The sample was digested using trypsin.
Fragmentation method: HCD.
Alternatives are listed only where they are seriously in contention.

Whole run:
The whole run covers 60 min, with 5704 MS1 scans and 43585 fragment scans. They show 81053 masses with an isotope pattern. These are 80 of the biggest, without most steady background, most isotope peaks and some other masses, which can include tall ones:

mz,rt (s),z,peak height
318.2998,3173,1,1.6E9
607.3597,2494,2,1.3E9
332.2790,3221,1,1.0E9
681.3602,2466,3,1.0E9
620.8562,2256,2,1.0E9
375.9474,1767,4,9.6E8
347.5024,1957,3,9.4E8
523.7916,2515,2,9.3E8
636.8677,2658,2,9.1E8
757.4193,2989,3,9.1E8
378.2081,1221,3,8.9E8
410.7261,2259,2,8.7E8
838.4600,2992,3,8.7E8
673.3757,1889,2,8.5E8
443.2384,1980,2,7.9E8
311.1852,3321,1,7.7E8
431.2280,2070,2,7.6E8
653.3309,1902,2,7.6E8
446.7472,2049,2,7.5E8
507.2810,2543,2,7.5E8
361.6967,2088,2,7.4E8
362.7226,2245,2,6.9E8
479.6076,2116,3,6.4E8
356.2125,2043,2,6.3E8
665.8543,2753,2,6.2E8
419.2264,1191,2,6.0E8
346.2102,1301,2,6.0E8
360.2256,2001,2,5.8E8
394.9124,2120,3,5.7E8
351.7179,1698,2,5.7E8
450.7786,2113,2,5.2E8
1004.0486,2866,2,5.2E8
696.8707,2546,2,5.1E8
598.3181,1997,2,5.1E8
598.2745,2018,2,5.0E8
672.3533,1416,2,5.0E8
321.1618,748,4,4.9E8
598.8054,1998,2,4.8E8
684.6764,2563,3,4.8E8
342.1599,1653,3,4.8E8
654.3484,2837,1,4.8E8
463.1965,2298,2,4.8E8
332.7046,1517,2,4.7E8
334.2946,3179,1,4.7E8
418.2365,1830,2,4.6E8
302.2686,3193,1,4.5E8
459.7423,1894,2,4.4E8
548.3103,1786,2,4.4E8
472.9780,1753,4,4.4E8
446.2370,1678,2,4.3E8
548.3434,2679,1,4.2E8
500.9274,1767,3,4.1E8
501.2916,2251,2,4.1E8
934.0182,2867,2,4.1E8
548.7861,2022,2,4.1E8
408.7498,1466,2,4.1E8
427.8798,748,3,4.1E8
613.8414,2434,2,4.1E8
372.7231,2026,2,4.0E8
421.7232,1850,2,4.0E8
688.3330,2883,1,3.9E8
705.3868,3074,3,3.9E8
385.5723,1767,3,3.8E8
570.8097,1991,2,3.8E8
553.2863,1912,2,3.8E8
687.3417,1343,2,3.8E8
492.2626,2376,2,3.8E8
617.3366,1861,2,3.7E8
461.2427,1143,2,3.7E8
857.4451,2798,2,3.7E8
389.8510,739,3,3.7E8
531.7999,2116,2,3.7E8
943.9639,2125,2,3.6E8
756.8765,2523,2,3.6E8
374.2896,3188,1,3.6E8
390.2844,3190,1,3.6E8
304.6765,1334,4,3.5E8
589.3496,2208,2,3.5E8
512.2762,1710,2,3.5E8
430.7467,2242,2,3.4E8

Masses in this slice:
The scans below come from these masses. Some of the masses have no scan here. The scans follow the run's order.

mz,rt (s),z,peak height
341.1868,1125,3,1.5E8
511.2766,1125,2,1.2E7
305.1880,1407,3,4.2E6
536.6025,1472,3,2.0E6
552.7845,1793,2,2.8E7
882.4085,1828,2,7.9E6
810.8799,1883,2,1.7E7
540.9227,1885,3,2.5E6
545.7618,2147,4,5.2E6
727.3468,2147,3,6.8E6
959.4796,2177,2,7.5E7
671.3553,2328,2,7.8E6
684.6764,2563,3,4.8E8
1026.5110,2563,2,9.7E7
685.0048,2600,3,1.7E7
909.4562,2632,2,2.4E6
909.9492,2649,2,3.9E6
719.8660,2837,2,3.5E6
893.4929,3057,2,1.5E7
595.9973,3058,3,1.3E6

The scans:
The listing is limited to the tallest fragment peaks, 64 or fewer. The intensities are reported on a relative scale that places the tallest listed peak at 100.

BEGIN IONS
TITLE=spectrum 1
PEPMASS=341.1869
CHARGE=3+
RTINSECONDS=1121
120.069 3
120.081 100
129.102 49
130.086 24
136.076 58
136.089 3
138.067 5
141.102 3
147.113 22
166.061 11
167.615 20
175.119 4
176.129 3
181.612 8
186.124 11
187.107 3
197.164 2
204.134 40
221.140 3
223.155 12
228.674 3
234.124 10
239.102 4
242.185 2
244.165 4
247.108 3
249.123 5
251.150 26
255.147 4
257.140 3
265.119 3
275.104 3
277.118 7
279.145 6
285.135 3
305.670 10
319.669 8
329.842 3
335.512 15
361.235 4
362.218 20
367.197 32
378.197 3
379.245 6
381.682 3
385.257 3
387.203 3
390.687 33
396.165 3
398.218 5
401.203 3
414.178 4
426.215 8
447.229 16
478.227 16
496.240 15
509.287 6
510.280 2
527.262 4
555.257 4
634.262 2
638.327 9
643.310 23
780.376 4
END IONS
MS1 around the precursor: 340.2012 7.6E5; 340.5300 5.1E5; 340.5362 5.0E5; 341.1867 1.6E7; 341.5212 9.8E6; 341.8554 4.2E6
Best candidate: KLHFEYGK (prob. 0.99)
Labelled peaks: 120.081: imm F, 136.076: imm Y, 129.102: y1-H2O, 204.134: y2, 390.687: y6++, 367.197: y3, 251.150: internal LH, 130.086: y1-NH3, 643.310: y5, 147.113: y1, 362.218: b3-NH3, 478.227: y4-H2O, 447.229: y7++, 335.512: precursor-NH3+++, 496.240: y4, 223.155: internal LH-CO, 186.124: y2-H2O, 638.327: b5-NH3, 181.612: b3-NH3++, 319.669: b5-NH3++, 277.118: internal FE, 379.245: b3, 509.287: b4-NH3, 249.123: internal FE-CO, 398.218: internal LHF, 361.235: b3-H2O, 255.147: b4-NH3++, 527.262: internal LHFE, 414.178: internal HFE, 285.135: internal HF, 187.107: y2-NH3, 396.165: internal HFE-H2O, 381.682: y6-H2O++, 257.140: internal HF-CO, 401.203: b6-NH3++, 242.185: b2

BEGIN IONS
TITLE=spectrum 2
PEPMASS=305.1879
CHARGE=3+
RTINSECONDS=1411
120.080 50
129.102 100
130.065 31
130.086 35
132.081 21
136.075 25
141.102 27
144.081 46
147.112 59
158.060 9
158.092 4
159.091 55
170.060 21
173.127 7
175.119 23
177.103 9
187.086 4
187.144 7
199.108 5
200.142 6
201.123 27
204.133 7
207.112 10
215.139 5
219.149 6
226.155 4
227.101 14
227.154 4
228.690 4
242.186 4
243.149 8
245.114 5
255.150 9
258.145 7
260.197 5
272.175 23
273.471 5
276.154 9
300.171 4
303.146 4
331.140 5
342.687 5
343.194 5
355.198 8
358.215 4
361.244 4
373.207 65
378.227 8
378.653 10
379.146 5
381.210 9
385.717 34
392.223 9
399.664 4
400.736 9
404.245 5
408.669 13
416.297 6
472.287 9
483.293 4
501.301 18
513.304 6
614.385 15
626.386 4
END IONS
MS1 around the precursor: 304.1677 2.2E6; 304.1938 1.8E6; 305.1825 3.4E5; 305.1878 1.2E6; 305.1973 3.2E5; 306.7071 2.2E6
Best candidate: IWLKPEK (prob. 0.99)
Labelled peaks: 129.102: y1-H2O, 373.207: y3, 147.112: y1, 159.091: imm W, 130.086: y1-NH3, 272.175: a2, 501.301: y4, 614.385: y5, 392.223: y6-NH3++, 400.736: y6++, 276.154: y2, 355.198: y3-H2O, 258.145: y2-H2O, 483.293: y4-H2O, 300.171: b2

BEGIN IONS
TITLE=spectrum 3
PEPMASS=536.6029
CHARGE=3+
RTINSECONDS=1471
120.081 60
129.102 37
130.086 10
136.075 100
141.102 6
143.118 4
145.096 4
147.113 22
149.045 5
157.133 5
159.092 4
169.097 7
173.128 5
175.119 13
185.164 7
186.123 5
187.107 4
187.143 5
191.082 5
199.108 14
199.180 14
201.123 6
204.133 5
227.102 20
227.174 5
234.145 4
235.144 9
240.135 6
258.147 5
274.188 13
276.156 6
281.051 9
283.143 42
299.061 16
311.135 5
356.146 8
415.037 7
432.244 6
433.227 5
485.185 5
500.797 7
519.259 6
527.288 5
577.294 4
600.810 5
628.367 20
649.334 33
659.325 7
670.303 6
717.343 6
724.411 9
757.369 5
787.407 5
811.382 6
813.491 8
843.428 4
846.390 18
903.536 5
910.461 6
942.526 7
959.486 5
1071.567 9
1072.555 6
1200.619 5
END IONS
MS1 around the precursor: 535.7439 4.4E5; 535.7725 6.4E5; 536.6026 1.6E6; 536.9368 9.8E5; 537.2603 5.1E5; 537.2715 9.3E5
Best candidate: FYPEEEGKPVGVEK (prob. 0.99)
Labelled peaks: 136.075: imm Y, 120.081: imm F, 283.143: a2, 129.102: y1-H2O, 649.334: y12++, 147.113: y1, 227.102: internal PE, 628.367: y6, 199.108: internal PE-CO, 130.086: y1-NH3, 1071.567: y10, 356.146: internal PEE, 813.491: y8, 942.526: y9, 276.156: y2, 432.244: y4, 670.303: internal PEEEGK, 433.227: y12+++, 600.810: y11++, 258.147: y2-H2O, 485.185: internal PEEE, 527.288: y10-H2O++, 186.123: internal GK, 1200.619: y11, 311.135: b2

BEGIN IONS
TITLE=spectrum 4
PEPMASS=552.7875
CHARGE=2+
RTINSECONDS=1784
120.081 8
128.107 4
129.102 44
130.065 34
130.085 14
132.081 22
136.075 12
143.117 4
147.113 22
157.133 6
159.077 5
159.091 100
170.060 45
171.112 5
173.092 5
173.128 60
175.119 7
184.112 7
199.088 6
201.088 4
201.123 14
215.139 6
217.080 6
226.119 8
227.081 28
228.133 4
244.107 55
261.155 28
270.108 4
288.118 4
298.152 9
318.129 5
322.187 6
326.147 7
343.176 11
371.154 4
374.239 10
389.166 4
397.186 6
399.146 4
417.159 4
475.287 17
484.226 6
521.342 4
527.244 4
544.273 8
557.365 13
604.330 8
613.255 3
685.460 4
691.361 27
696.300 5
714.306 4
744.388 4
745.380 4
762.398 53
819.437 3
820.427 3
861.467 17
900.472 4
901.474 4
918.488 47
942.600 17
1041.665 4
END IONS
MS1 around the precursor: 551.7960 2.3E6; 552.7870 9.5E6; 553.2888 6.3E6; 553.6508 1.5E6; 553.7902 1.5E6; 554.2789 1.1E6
Best candidate: WGVASETLNK (prob. 0.99)
Labelled peaks: 159.091: imm W, 244.107: b2, 762.398: y7, 918.488: y9, 129.102: y1-H2O, 261.155: y2, 691.361: y6, 147.113: y1, 861.467: y8, 475.287: y4, 130.085: y1-NH3, 343.176: b3, 374.239: y3, 604.330: y5, 544.273: precursor-NH3++, 215.139: internal TL, 217.080: internal SE, 159.077: internal AS, 171.112: internal VA, 318.129: internal SET, 270.108: internal ASE-H2O, 143.117: internal VA-CO, 389.166: internal ASET, 228.133: internal LN, 288.118: internal ASE, 744.388: y7-H2O, 901.474: y9-H2O 13C, 900.472: y9-H2O

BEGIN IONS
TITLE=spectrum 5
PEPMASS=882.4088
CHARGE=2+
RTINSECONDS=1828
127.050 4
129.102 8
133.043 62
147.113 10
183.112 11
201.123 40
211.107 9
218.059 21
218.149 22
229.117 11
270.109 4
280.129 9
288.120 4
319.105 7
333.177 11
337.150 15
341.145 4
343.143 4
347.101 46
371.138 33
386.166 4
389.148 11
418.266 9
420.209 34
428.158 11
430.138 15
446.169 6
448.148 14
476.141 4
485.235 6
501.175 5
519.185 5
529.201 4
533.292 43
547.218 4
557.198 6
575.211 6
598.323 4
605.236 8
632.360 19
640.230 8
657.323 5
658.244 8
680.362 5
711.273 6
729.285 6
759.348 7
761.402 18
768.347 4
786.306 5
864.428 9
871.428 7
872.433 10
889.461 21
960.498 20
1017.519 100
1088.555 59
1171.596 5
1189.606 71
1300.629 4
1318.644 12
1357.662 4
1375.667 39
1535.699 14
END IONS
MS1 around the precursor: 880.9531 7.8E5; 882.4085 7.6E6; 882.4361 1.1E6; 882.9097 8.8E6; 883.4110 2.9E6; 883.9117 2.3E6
Best candidate: EVC[Carbamidomethyl]GETAGAQEVLSDAK (prob. 0.99)
Labelled peaks: 1017.519: y10, 1189.606: y12, 133.043: imm C(cam), 1088.555: y11, 347.101: internal C[Carbamidomethyl]GE, 533.292: y5, 201.123: a2, 1375.667: y14, 420.209: y4, 371.138: b3-H2O, 218.149: y2, 218.059: internal C[Carbamidomethyl]G, 889.461: y8, 960.498: y9, 632.360: y6, 761.402: y7, 1535.699: y15, 448.148: internal C[Carbamidomethyl]GET, 1318.644: y13, 229.117: b2, 428.158: b4-H2O, 389.148: b3, 333.177: y3, 147.113: y1, 872.433: y8-NH3, 211.107: b2-H2O, 129.102: y1-H2O, 658.244: b6-H2O, 759.348: y15-H2O++, 729.285: b7-H2O, 557.198: b5-H2O, 575.211: b5, 446.169: b4, 1171.596: y12-H2O, 786.306: b8-H2O, 547.218: a5, 1357.662: y14-H2O, 288.120: internal GET, 768.347: y15++, 386.166: internal GAQE, 1300.629: y13-H2O, 270.109: internal GET-H2O

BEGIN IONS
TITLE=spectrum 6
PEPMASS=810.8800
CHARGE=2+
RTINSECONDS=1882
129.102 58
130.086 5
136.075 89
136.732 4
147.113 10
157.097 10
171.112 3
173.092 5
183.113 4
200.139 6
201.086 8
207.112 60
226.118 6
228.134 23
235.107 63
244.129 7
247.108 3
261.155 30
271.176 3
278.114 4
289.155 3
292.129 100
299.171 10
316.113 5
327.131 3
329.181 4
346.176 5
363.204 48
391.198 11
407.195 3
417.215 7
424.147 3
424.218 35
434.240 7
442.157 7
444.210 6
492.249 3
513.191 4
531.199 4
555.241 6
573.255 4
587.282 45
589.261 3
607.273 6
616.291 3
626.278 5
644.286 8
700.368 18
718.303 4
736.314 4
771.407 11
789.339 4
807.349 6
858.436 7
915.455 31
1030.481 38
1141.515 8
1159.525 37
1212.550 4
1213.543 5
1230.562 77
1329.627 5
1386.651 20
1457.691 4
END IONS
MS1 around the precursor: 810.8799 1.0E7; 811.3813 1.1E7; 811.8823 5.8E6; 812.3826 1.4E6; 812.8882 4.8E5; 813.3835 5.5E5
Best candidate: YAGVAEDGSALYYNK (prob. 0.99)
Labelled peaks: 292.129: b3, 136.075: imm Y, 1230.562: y11, 235.107: b2, 207.112: a2, 129.102: y1-H2O, 363.204: a4, 587.282: y4, 1030.481: y9, 1159.525: y10, 424.218: y3, 915.455: y8, 261.155: y2, 228.134: internal AGV, 1386.651: y13, 700.368: y5, 771.407: y6, 391.198: b4, 147.113: y1, 299.171: internal AGVA, 157.097: internal GV, 201.086: internal AE, 1141.515: y10-H2O, 244.129: y2-NH3, 858.436: y7, 607.273: y11-NH3++, 1329.627: y12, 1213.543: y11-NH3, 316.113: internal AED, 173.092: internal AE-CO, 130.086: y1-NH3, 1212.550: y11-H2O, 1457.691: y14, 329.181: internal GSAL, 278.114: internal YN, 407.195: y3-NH3, 171.112: internal VA, 327.131: internal YY

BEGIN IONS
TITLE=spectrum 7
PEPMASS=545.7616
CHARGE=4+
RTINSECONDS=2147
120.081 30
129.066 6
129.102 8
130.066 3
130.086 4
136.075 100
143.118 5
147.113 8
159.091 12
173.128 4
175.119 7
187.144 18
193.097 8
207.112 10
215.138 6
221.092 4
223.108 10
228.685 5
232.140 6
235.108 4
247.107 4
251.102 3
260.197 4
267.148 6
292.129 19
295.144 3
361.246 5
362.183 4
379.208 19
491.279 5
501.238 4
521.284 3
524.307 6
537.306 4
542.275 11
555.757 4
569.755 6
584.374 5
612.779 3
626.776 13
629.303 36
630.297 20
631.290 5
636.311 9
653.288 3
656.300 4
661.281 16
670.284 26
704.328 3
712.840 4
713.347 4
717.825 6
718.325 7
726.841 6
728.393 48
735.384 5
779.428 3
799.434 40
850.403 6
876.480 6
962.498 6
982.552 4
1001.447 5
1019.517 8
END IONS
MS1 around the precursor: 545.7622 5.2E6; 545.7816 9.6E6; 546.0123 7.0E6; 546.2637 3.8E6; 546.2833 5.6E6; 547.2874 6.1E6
Best candidate: RSEQEWANHNSLVSYFGR (prob. 0.99)
Labelled peaks: 136.075: imm Y, 629.303: y5, 120.081: imm F, 379.208: y3, 661.281: b11-H2O++, 626.776: b10++, 159.091: imm W, 542.275: y4, 223.108: internal SY-CO, 718.325: b12-NH3++, 175.119: y1, 717.825: b12-H2O++, 232.140: y2, 569.755: b9++, 726.841: b12++, 1001.447: b8, 501.238: b4, 362.183: y3-NH3, 251.102: internal SY

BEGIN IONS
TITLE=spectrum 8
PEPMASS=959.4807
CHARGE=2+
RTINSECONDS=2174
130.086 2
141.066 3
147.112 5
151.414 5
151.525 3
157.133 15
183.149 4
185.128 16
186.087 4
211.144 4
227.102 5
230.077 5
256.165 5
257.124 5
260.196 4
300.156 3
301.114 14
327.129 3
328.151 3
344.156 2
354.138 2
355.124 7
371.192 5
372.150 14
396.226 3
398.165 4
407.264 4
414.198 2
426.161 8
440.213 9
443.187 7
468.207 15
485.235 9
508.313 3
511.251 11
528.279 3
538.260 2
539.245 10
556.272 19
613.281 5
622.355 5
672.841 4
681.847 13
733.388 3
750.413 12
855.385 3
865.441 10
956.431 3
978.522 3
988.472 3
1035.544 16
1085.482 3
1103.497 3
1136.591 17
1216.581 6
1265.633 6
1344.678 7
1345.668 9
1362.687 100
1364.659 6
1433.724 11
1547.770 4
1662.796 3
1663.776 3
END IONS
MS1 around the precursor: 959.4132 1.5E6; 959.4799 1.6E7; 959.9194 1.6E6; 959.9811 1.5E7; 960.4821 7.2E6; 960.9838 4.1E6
Best candidate: ALADNAPETGLDQNTFIK (prob. 0.75); anything else (prob. 0.25)
Labelled peaks: 1362.687: y12, 556.272: b6, 1136.591: y10, 185.128: b2, 1035.544: y9, 468.207: b5-NH3, 157.133: a2, 372.150: internal ADNA, 301.114: internal ADN, 681.847: y12++, 750.413: y6, 1433.724: y13, 865.441: y7, 539.245: b6-NH3, 1345.668: y12-NH3, 485.235: b5, 1344.678: y12-H2O, 1265.633: y11, 371.192: b4, 230.077: internal DN, 147.112: y1, 622.355: y5, 256.165: b3, 227.102: internal PE, 613.281: internal PETGLD, 186.087: internal NA, 398.165: internal DNAP, 1547.770: y14, 672.841: y12-H2O++, 260.196: y2, 407.264: y3, 733.388: y6-NH3, 328.151: internal PET, 978.522: y8, 508.313: y4, 300.156: internal LAD, 528.279: a6, 1662.796: y15, 538.260: b6-H2O, 414.198: internal LADN, 130.086: y1-NH3, 344.156: internal QNT

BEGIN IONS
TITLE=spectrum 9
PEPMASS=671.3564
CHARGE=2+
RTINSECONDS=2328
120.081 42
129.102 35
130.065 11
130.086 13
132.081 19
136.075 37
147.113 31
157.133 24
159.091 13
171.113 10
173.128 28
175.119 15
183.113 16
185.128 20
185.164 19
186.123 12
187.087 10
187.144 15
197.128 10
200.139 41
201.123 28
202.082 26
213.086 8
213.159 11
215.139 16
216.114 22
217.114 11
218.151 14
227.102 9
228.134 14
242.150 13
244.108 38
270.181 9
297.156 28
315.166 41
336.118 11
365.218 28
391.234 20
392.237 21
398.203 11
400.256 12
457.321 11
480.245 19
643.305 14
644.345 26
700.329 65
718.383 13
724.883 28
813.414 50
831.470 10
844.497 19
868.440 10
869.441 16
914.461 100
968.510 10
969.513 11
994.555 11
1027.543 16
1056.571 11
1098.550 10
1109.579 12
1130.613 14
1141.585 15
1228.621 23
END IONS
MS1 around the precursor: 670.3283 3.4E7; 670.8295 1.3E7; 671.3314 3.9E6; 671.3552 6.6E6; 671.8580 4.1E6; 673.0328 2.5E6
Best candidate: ISNITLGYDFAK (prob. 0.99)
Labelled peaks: 914.461: y8, 700.329: y6, 813.414: y7, 120.081: imm F, 200.139: y2-H2O, 315.166: b3, 136.075: imm Y, 129.102: y1-H2O, 147.113: y1, 201.123: b2, 173.128: a2, 297.156: b3-H2O, 365.218: y3, 202.082: internal SN, 1228.621: y11, 480.245: y4, 1027.543: y9, 215.139: internal IT, 183.113: b2-H2O, 1141.585: y10, 187.144: internal IT-CO, 218.151: y2, 228.134: internal NI, 643.305: y5, 130.086: y1-NH3, 398.203: y7-H2O++, 336.118: internal GYD, 197.128: internal IT-H2O, 171.113: internal LG

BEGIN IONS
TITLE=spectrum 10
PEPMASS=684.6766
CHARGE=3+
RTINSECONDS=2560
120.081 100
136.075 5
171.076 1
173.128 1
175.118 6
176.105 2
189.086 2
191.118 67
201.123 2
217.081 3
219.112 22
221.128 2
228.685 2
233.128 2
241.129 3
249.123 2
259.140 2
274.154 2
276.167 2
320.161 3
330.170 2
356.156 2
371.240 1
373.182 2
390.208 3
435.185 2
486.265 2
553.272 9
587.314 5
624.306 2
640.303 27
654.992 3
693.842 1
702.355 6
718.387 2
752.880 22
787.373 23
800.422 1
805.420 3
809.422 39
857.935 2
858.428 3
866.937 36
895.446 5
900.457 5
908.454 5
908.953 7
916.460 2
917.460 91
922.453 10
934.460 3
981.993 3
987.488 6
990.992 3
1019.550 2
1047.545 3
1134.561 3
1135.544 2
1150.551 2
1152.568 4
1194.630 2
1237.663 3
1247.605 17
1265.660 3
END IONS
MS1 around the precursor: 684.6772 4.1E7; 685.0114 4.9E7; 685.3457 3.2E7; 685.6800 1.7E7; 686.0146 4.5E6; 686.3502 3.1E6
Best candidate: AFTDLTRPYSLFSYNTR (prob. 0.99)
Labelled peaks: 120.081: imm F, 917.460: y15++, 191.118: a2, 809.422: y13++, 866.937: y14++, 640.303: y5, 787.373: y6, 219.112: b2, 752.880: y12++, 1247.605: y10, 553.272: y4, 908.953: y15-NH3++, 702.355: y11++, 175.118: y1, 987.488: y8, 900.457: y7, 908.454: y15-H2O++, 136.075: imm Y, 1152.568: b10, 390.208: y3, 805.420: b7, 858.428: y14-NH3++, 990.992: y16++, 320.161: b3, 981.993: y16-H2O++, 1134.561: b10-H2O, 217.081: internal TD, 1265.660: b11, 1237.663: a11, 373.182: y3-NH3, 624.306: y10++, 221.128: internal FT-CO, 1150.551: y9, 857.935: y14-H2O++, 249.123: internal FT, 259.140: y2-NH3, 201.123: internal SL, 486.265: internal DLTR, 276.167: y2, 1135.544: b10-NH3, 435.185: b4, 189.086: internal TD-CO, 693.842: y11-NH3++, 371.240: internal LTR, 173.128: internal SL-CO, 800.422: y13-H2O++

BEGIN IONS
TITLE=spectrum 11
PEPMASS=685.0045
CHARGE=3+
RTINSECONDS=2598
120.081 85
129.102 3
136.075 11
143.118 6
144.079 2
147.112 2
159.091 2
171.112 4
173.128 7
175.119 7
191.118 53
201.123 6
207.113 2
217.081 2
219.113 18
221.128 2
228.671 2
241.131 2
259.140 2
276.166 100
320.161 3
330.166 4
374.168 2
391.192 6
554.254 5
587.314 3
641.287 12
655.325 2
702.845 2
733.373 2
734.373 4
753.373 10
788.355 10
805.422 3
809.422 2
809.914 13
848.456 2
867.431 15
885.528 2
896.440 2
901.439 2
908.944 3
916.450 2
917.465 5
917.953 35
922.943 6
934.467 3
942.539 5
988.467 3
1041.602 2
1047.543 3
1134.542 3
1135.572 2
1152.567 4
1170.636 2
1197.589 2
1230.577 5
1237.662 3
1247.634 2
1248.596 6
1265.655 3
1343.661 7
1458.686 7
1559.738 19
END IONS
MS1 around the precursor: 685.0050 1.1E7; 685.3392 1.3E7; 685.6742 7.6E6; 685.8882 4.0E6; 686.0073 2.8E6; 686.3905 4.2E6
Relative to scan 10, the neutral mass is about 0.98 Da heavier. The peaks in common include that scan's b2, b3, b7, b10, b11, y1 and y2. Moved by the same mass: that scan's y3 to 391.192, y4 to 554.254, y5 to 641.287, y6 to 788.355, y7 to 901.439.
Best candidate: AFTDLTRPYSLFSYN[Deamidated]TR (prob. 0.99)
Labelled peaks: 276.166: y2, 120.081: imm F, 191.118: a2, 917.953: y15++, 219.113: b2, 867.431: y14++, 809.914: y13++, 641.287: y5, 136.075: imm Y, 753.373: y12++, 788.355: y6, 175.119: y1, 173.128: internal SL-CO, 391.192: y3, 201.123: internal SL, 1248.596: y10, 554.254: y4, 1230.577: y10-H2O, 330.166: internal TDL, 1152.567: b10, 805.422: b7, 1265.655: b11, 908.944: y15-H2O++, 1237.662: a11, 320.161: b3, 988.467: y8, 217.081: internal TD, 259.140: y2-NH3, 702.845: y11++, 374.168: y3-NH3, 1247.634: b11-H2O, 901.439: y7

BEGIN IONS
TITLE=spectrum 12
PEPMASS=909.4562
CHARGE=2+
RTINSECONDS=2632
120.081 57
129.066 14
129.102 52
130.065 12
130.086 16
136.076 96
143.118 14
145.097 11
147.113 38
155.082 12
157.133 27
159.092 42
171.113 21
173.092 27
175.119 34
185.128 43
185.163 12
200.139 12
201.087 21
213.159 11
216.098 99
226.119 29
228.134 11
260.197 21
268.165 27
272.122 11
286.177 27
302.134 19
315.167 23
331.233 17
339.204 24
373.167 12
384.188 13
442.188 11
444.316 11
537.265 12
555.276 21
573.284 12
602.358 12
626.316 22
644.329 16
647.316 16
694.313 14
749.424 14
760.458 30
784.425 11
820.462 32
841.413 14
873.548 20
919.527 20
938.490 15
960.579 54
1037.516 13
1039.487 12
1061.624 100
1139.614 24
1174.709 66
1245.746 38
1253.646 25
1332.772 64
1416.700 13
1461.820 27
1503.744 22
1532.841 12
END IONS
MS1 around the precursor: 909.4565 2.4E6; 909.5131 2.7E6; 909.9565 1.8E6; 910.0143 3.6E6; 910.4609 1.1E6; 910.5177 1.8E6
Best candidate: TNVSYNGYVAFDNILK (prob. 0.99)
Labelled peaks: 216.098: b2, 136.076: imm Y, 120.081: imm F, 129.102: y1-H2O, 147.113: y1, 820.462: y7, 1253.646: y11, 1139.614: y10, 315.167: b3, 1503.744: y13, 260.197: y2, 919.527: y8, 130.086: y1-NH3, 749.424: y6, 1416.700: y12, 384.188: b4-H2O, 602.358: y5

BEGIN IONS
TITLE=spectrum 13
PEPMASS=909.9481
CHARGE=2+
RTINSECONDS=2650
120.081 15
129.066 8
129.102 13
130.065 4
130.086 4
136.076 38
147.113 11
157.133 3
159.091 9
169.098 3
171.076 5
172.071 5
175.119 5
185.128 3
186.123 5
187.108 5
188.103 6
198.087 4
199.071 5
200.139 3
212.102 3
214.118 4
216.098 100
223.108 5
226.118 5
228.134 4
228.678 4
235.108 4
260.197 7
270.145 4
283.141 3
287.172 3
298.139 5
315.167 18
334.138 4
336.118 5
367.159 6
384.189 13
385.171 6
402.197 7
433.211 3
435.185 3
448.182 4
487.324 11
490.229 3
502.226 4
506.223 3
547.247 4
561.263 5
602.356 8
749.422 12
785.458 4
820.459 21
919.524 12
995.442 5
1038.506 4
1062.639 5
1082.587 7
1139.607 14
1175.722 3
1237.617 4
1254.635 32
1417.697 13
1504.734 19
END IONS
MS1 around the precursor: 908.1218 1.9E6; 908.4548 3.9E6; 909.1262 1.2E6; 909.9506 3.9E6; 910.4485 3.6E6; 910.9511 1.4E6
Against scan 12, this peptide measures about 0.98 Da heavier. The peaks in common include scan 12's b3, y1, y2, y5, y6, y7, y8 and y10. Shifted by that mass: scan 12's y11 to 1254.635, y12 to 1417.697, y13 to 1504.734.
Best candidate: TNVSYN[Deamidated]GYVAFDNILK (prob. 0.99)
Labelled peaks: 216.098: b2, 136.076: imm Y, 1254.635: y11, 820.459: y7, 1504.734: y13, 315.167: b3, 120.081: imm F, 1139.607: y10, 129.102: y1-H2O, 384.189: b4-H2O, 1417.697: y12, 919.524: y8, 749.422: y6, 487.324: y4, 147.113: y1, 602.356: y5, 260.197: y2, 1082.587: y9, 402.197: b4, 188.103: a2, 385.171: b4-NH3, 199.071: b2-NH3, 298.139: b3-NH3, 187.108: internal VS, 186.123: internal NV-CO, 336.118: internal YN[Deamidated]G, 214.118: internal NV, 448.182: internal AFDN, 1237.617: y11-NH3, 130.086: y1-NH3, 334.138: internal AFD, 198.087: b2-H2O, 228.134: internal NI, 547.247: b5-H2O, 169.098: internal VS-H2O, 433.211: internal VAFD, 200.139: internal NI-CO, 435.185: internal N[Deamidated]GYV, 287.172: a3, 490.229: internal FDNI

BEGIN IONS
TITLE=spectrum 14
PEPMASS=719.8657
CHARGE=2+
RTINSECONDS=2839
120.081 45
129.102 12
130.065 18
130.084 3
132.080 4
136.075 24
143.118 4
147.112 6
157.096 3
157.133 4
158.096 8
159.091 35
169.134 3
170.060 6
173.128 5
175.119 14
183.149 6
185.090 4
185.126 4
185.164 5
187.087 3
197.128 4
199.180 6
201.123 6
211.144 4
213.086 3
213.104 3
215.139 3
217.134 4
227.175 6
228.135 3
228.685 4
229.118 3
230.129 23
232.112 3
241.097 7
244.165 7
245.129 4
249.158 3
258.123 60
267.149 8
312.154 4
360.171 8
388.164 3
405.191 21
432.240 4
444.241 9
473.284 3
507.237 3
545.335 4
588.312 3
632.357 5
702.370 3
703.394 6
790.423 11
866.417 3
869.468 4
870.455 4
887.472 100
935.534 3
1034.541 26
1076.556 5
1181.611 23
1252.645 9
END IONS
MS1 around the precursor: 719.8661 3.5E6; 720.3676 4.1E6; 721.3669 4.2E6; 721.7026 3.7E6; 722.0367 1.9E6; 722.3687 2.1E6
Best candidate: unassigned

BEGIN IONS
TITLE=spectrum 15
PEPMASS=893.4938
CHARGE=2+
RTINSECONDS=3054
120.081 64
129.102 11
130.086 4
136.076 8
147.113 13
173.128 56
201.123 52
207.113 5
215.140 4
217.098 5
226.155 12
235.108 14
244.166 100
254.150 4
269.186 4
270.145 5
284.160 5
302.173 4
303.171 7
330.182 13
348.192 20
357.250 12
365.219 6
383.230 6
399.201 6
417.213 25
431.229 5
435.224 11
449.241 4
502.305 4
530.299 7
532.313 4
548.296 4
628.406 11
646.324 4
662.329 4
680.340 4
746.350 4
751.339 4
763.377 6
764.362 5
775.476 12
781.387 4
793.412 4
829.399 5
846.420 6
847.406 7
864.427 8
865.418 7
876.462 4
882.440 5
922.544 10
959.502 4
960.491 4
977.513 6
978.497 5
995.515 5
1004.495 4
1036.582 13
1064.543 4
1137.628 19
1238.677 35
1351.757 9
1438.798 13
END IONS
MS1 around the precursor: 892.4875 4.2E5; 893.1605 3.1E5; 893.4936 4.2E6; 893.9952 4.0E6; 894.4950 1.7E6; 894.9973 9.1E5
Best candidate: SLFSLTTNFFGTLIPK (prob. 0.99)
Labelled peaks: 244.166: y2, 120.081: imm F, 173.128: a2, 201.123: b2, 1238.677: y11, 417.213: b4-H2O, 348.192: b3, 1137.628: y10, 235.108: internal FS, 147.113: y1, 1438.798: y13, 330.182: b3-H2O, 1036.582: y9, 226.155: y2-H2O, 357.250: y3, 775.476: y7, 129.102: y1-H2O, 628.406: y6, 435.224: b4, 922.544: y8, 1351.757: y12, 530.299: b5-H2O, 284.160: internal SLT-H2O, 217.098: internal FS-H2O, 207.113: internal FS-CO, 130.086: y1-NH3, 215.140: internal LT, 302.173: internal SLT, 449.241: internal FSLT

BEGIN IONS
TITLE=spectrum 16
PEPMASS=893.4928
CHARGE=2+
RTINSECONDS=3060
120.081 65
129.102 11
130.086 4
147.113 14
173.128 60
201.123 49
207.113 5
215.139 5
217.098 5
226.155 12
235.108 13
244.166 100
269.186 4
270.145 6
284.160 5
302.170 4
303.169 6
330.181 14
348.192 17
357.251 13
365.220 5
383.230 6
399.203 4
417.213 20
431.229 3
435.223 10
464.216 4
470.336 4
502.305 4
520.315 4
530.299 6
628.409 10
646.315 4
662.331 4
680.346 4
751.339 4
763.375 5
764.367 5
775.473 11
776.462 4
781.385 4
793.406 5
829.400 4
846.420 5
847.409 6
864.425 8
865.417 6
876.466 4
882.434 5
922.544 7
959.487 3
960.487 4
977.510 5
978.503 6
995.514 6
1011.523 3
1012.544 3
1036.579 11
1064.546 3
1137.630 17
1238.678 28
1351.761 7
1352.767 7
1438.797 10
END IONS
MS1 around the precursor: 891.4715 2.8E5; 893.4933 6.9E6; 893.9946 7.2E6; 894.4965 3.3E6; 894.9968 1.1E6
Same precursor as scan 15 and at about the same time. The peaks in common include scan 15's y6, y7, y8, y9, y10, y11, y12 and y13.
Best candidate: SLFSLTTNFFGTLIPK (prob. 0.99)
Labelled peaks: 244.166: y2, 120.081: imm F, 173.128: a2, 201.123: b2, 1238.678: y11, 417.213: b4-H2O, 348.192: b3, 1137.630: y10, 330.181: b3-H2O, 147.113: y1, 235.108: internal FS, 357.251: y3, 226.155: y2-H2O, 1036.579: y9, 129.102: y1-H2O, 775.473: y7, 1438.797: y13, 435.223: b4, 628.409: y6, 1352.767: y12 13C, 922.544: y8, 1351.761: y12, 530.299: b5-H2O, 217.098: internal FS-H2O, 207.113: internal FS-CO, 284.160: internal SLT-H2O, 215.139: internal LT, 302.170: internal SLT, 470.336: y4, 464.216: internal TTNF, 130.086: y1-NH3, 1011.523: b9

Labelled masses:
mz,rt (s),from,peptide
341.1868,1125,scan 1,KLHFEYGK
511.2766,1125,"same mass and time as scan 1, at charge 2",KLHFEYGK
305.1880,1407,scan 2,IWLKPEK
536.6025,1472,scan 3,FYPEEEGKPVGVEK
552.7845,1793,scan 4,WGVASETLNK
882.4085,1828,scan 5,EVC[Carbamidomethyl]GETAGAQEVLSDAK
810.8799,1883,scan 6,YAGVAEDGSALYYNK
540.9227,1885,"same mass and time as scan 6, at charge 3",YAGVAEDGSALYYNK
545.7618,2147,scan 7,RSEQEWANHNSLVSYFGR
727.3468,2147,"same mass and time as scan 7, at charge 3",RSEQEWANHNSLVSYFGR
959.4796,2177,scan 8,ALADNAPETGLDQNTFIK (uncertain)
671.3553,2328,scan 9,ISNITLGYDFAK
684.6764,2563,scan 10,AFTDLTRPYSLFSYNTR
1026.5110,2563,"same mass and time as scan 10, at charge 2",AFTDLTRPYSLFSYNTR
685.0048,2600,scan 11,AFTDLTRPYSLFSYN[Deamidated]TR
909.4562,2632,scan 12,TNVSYNGYVAFDNILK
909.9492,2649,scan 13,TNVSYN[Deamidated]GYVAFDNILK
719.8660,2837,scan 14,not assigned
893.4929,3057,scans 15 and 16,SLFSLTTNFFGTLIPK
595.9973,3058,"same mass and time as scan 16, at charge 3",SLFSLTTNFFGTLIPK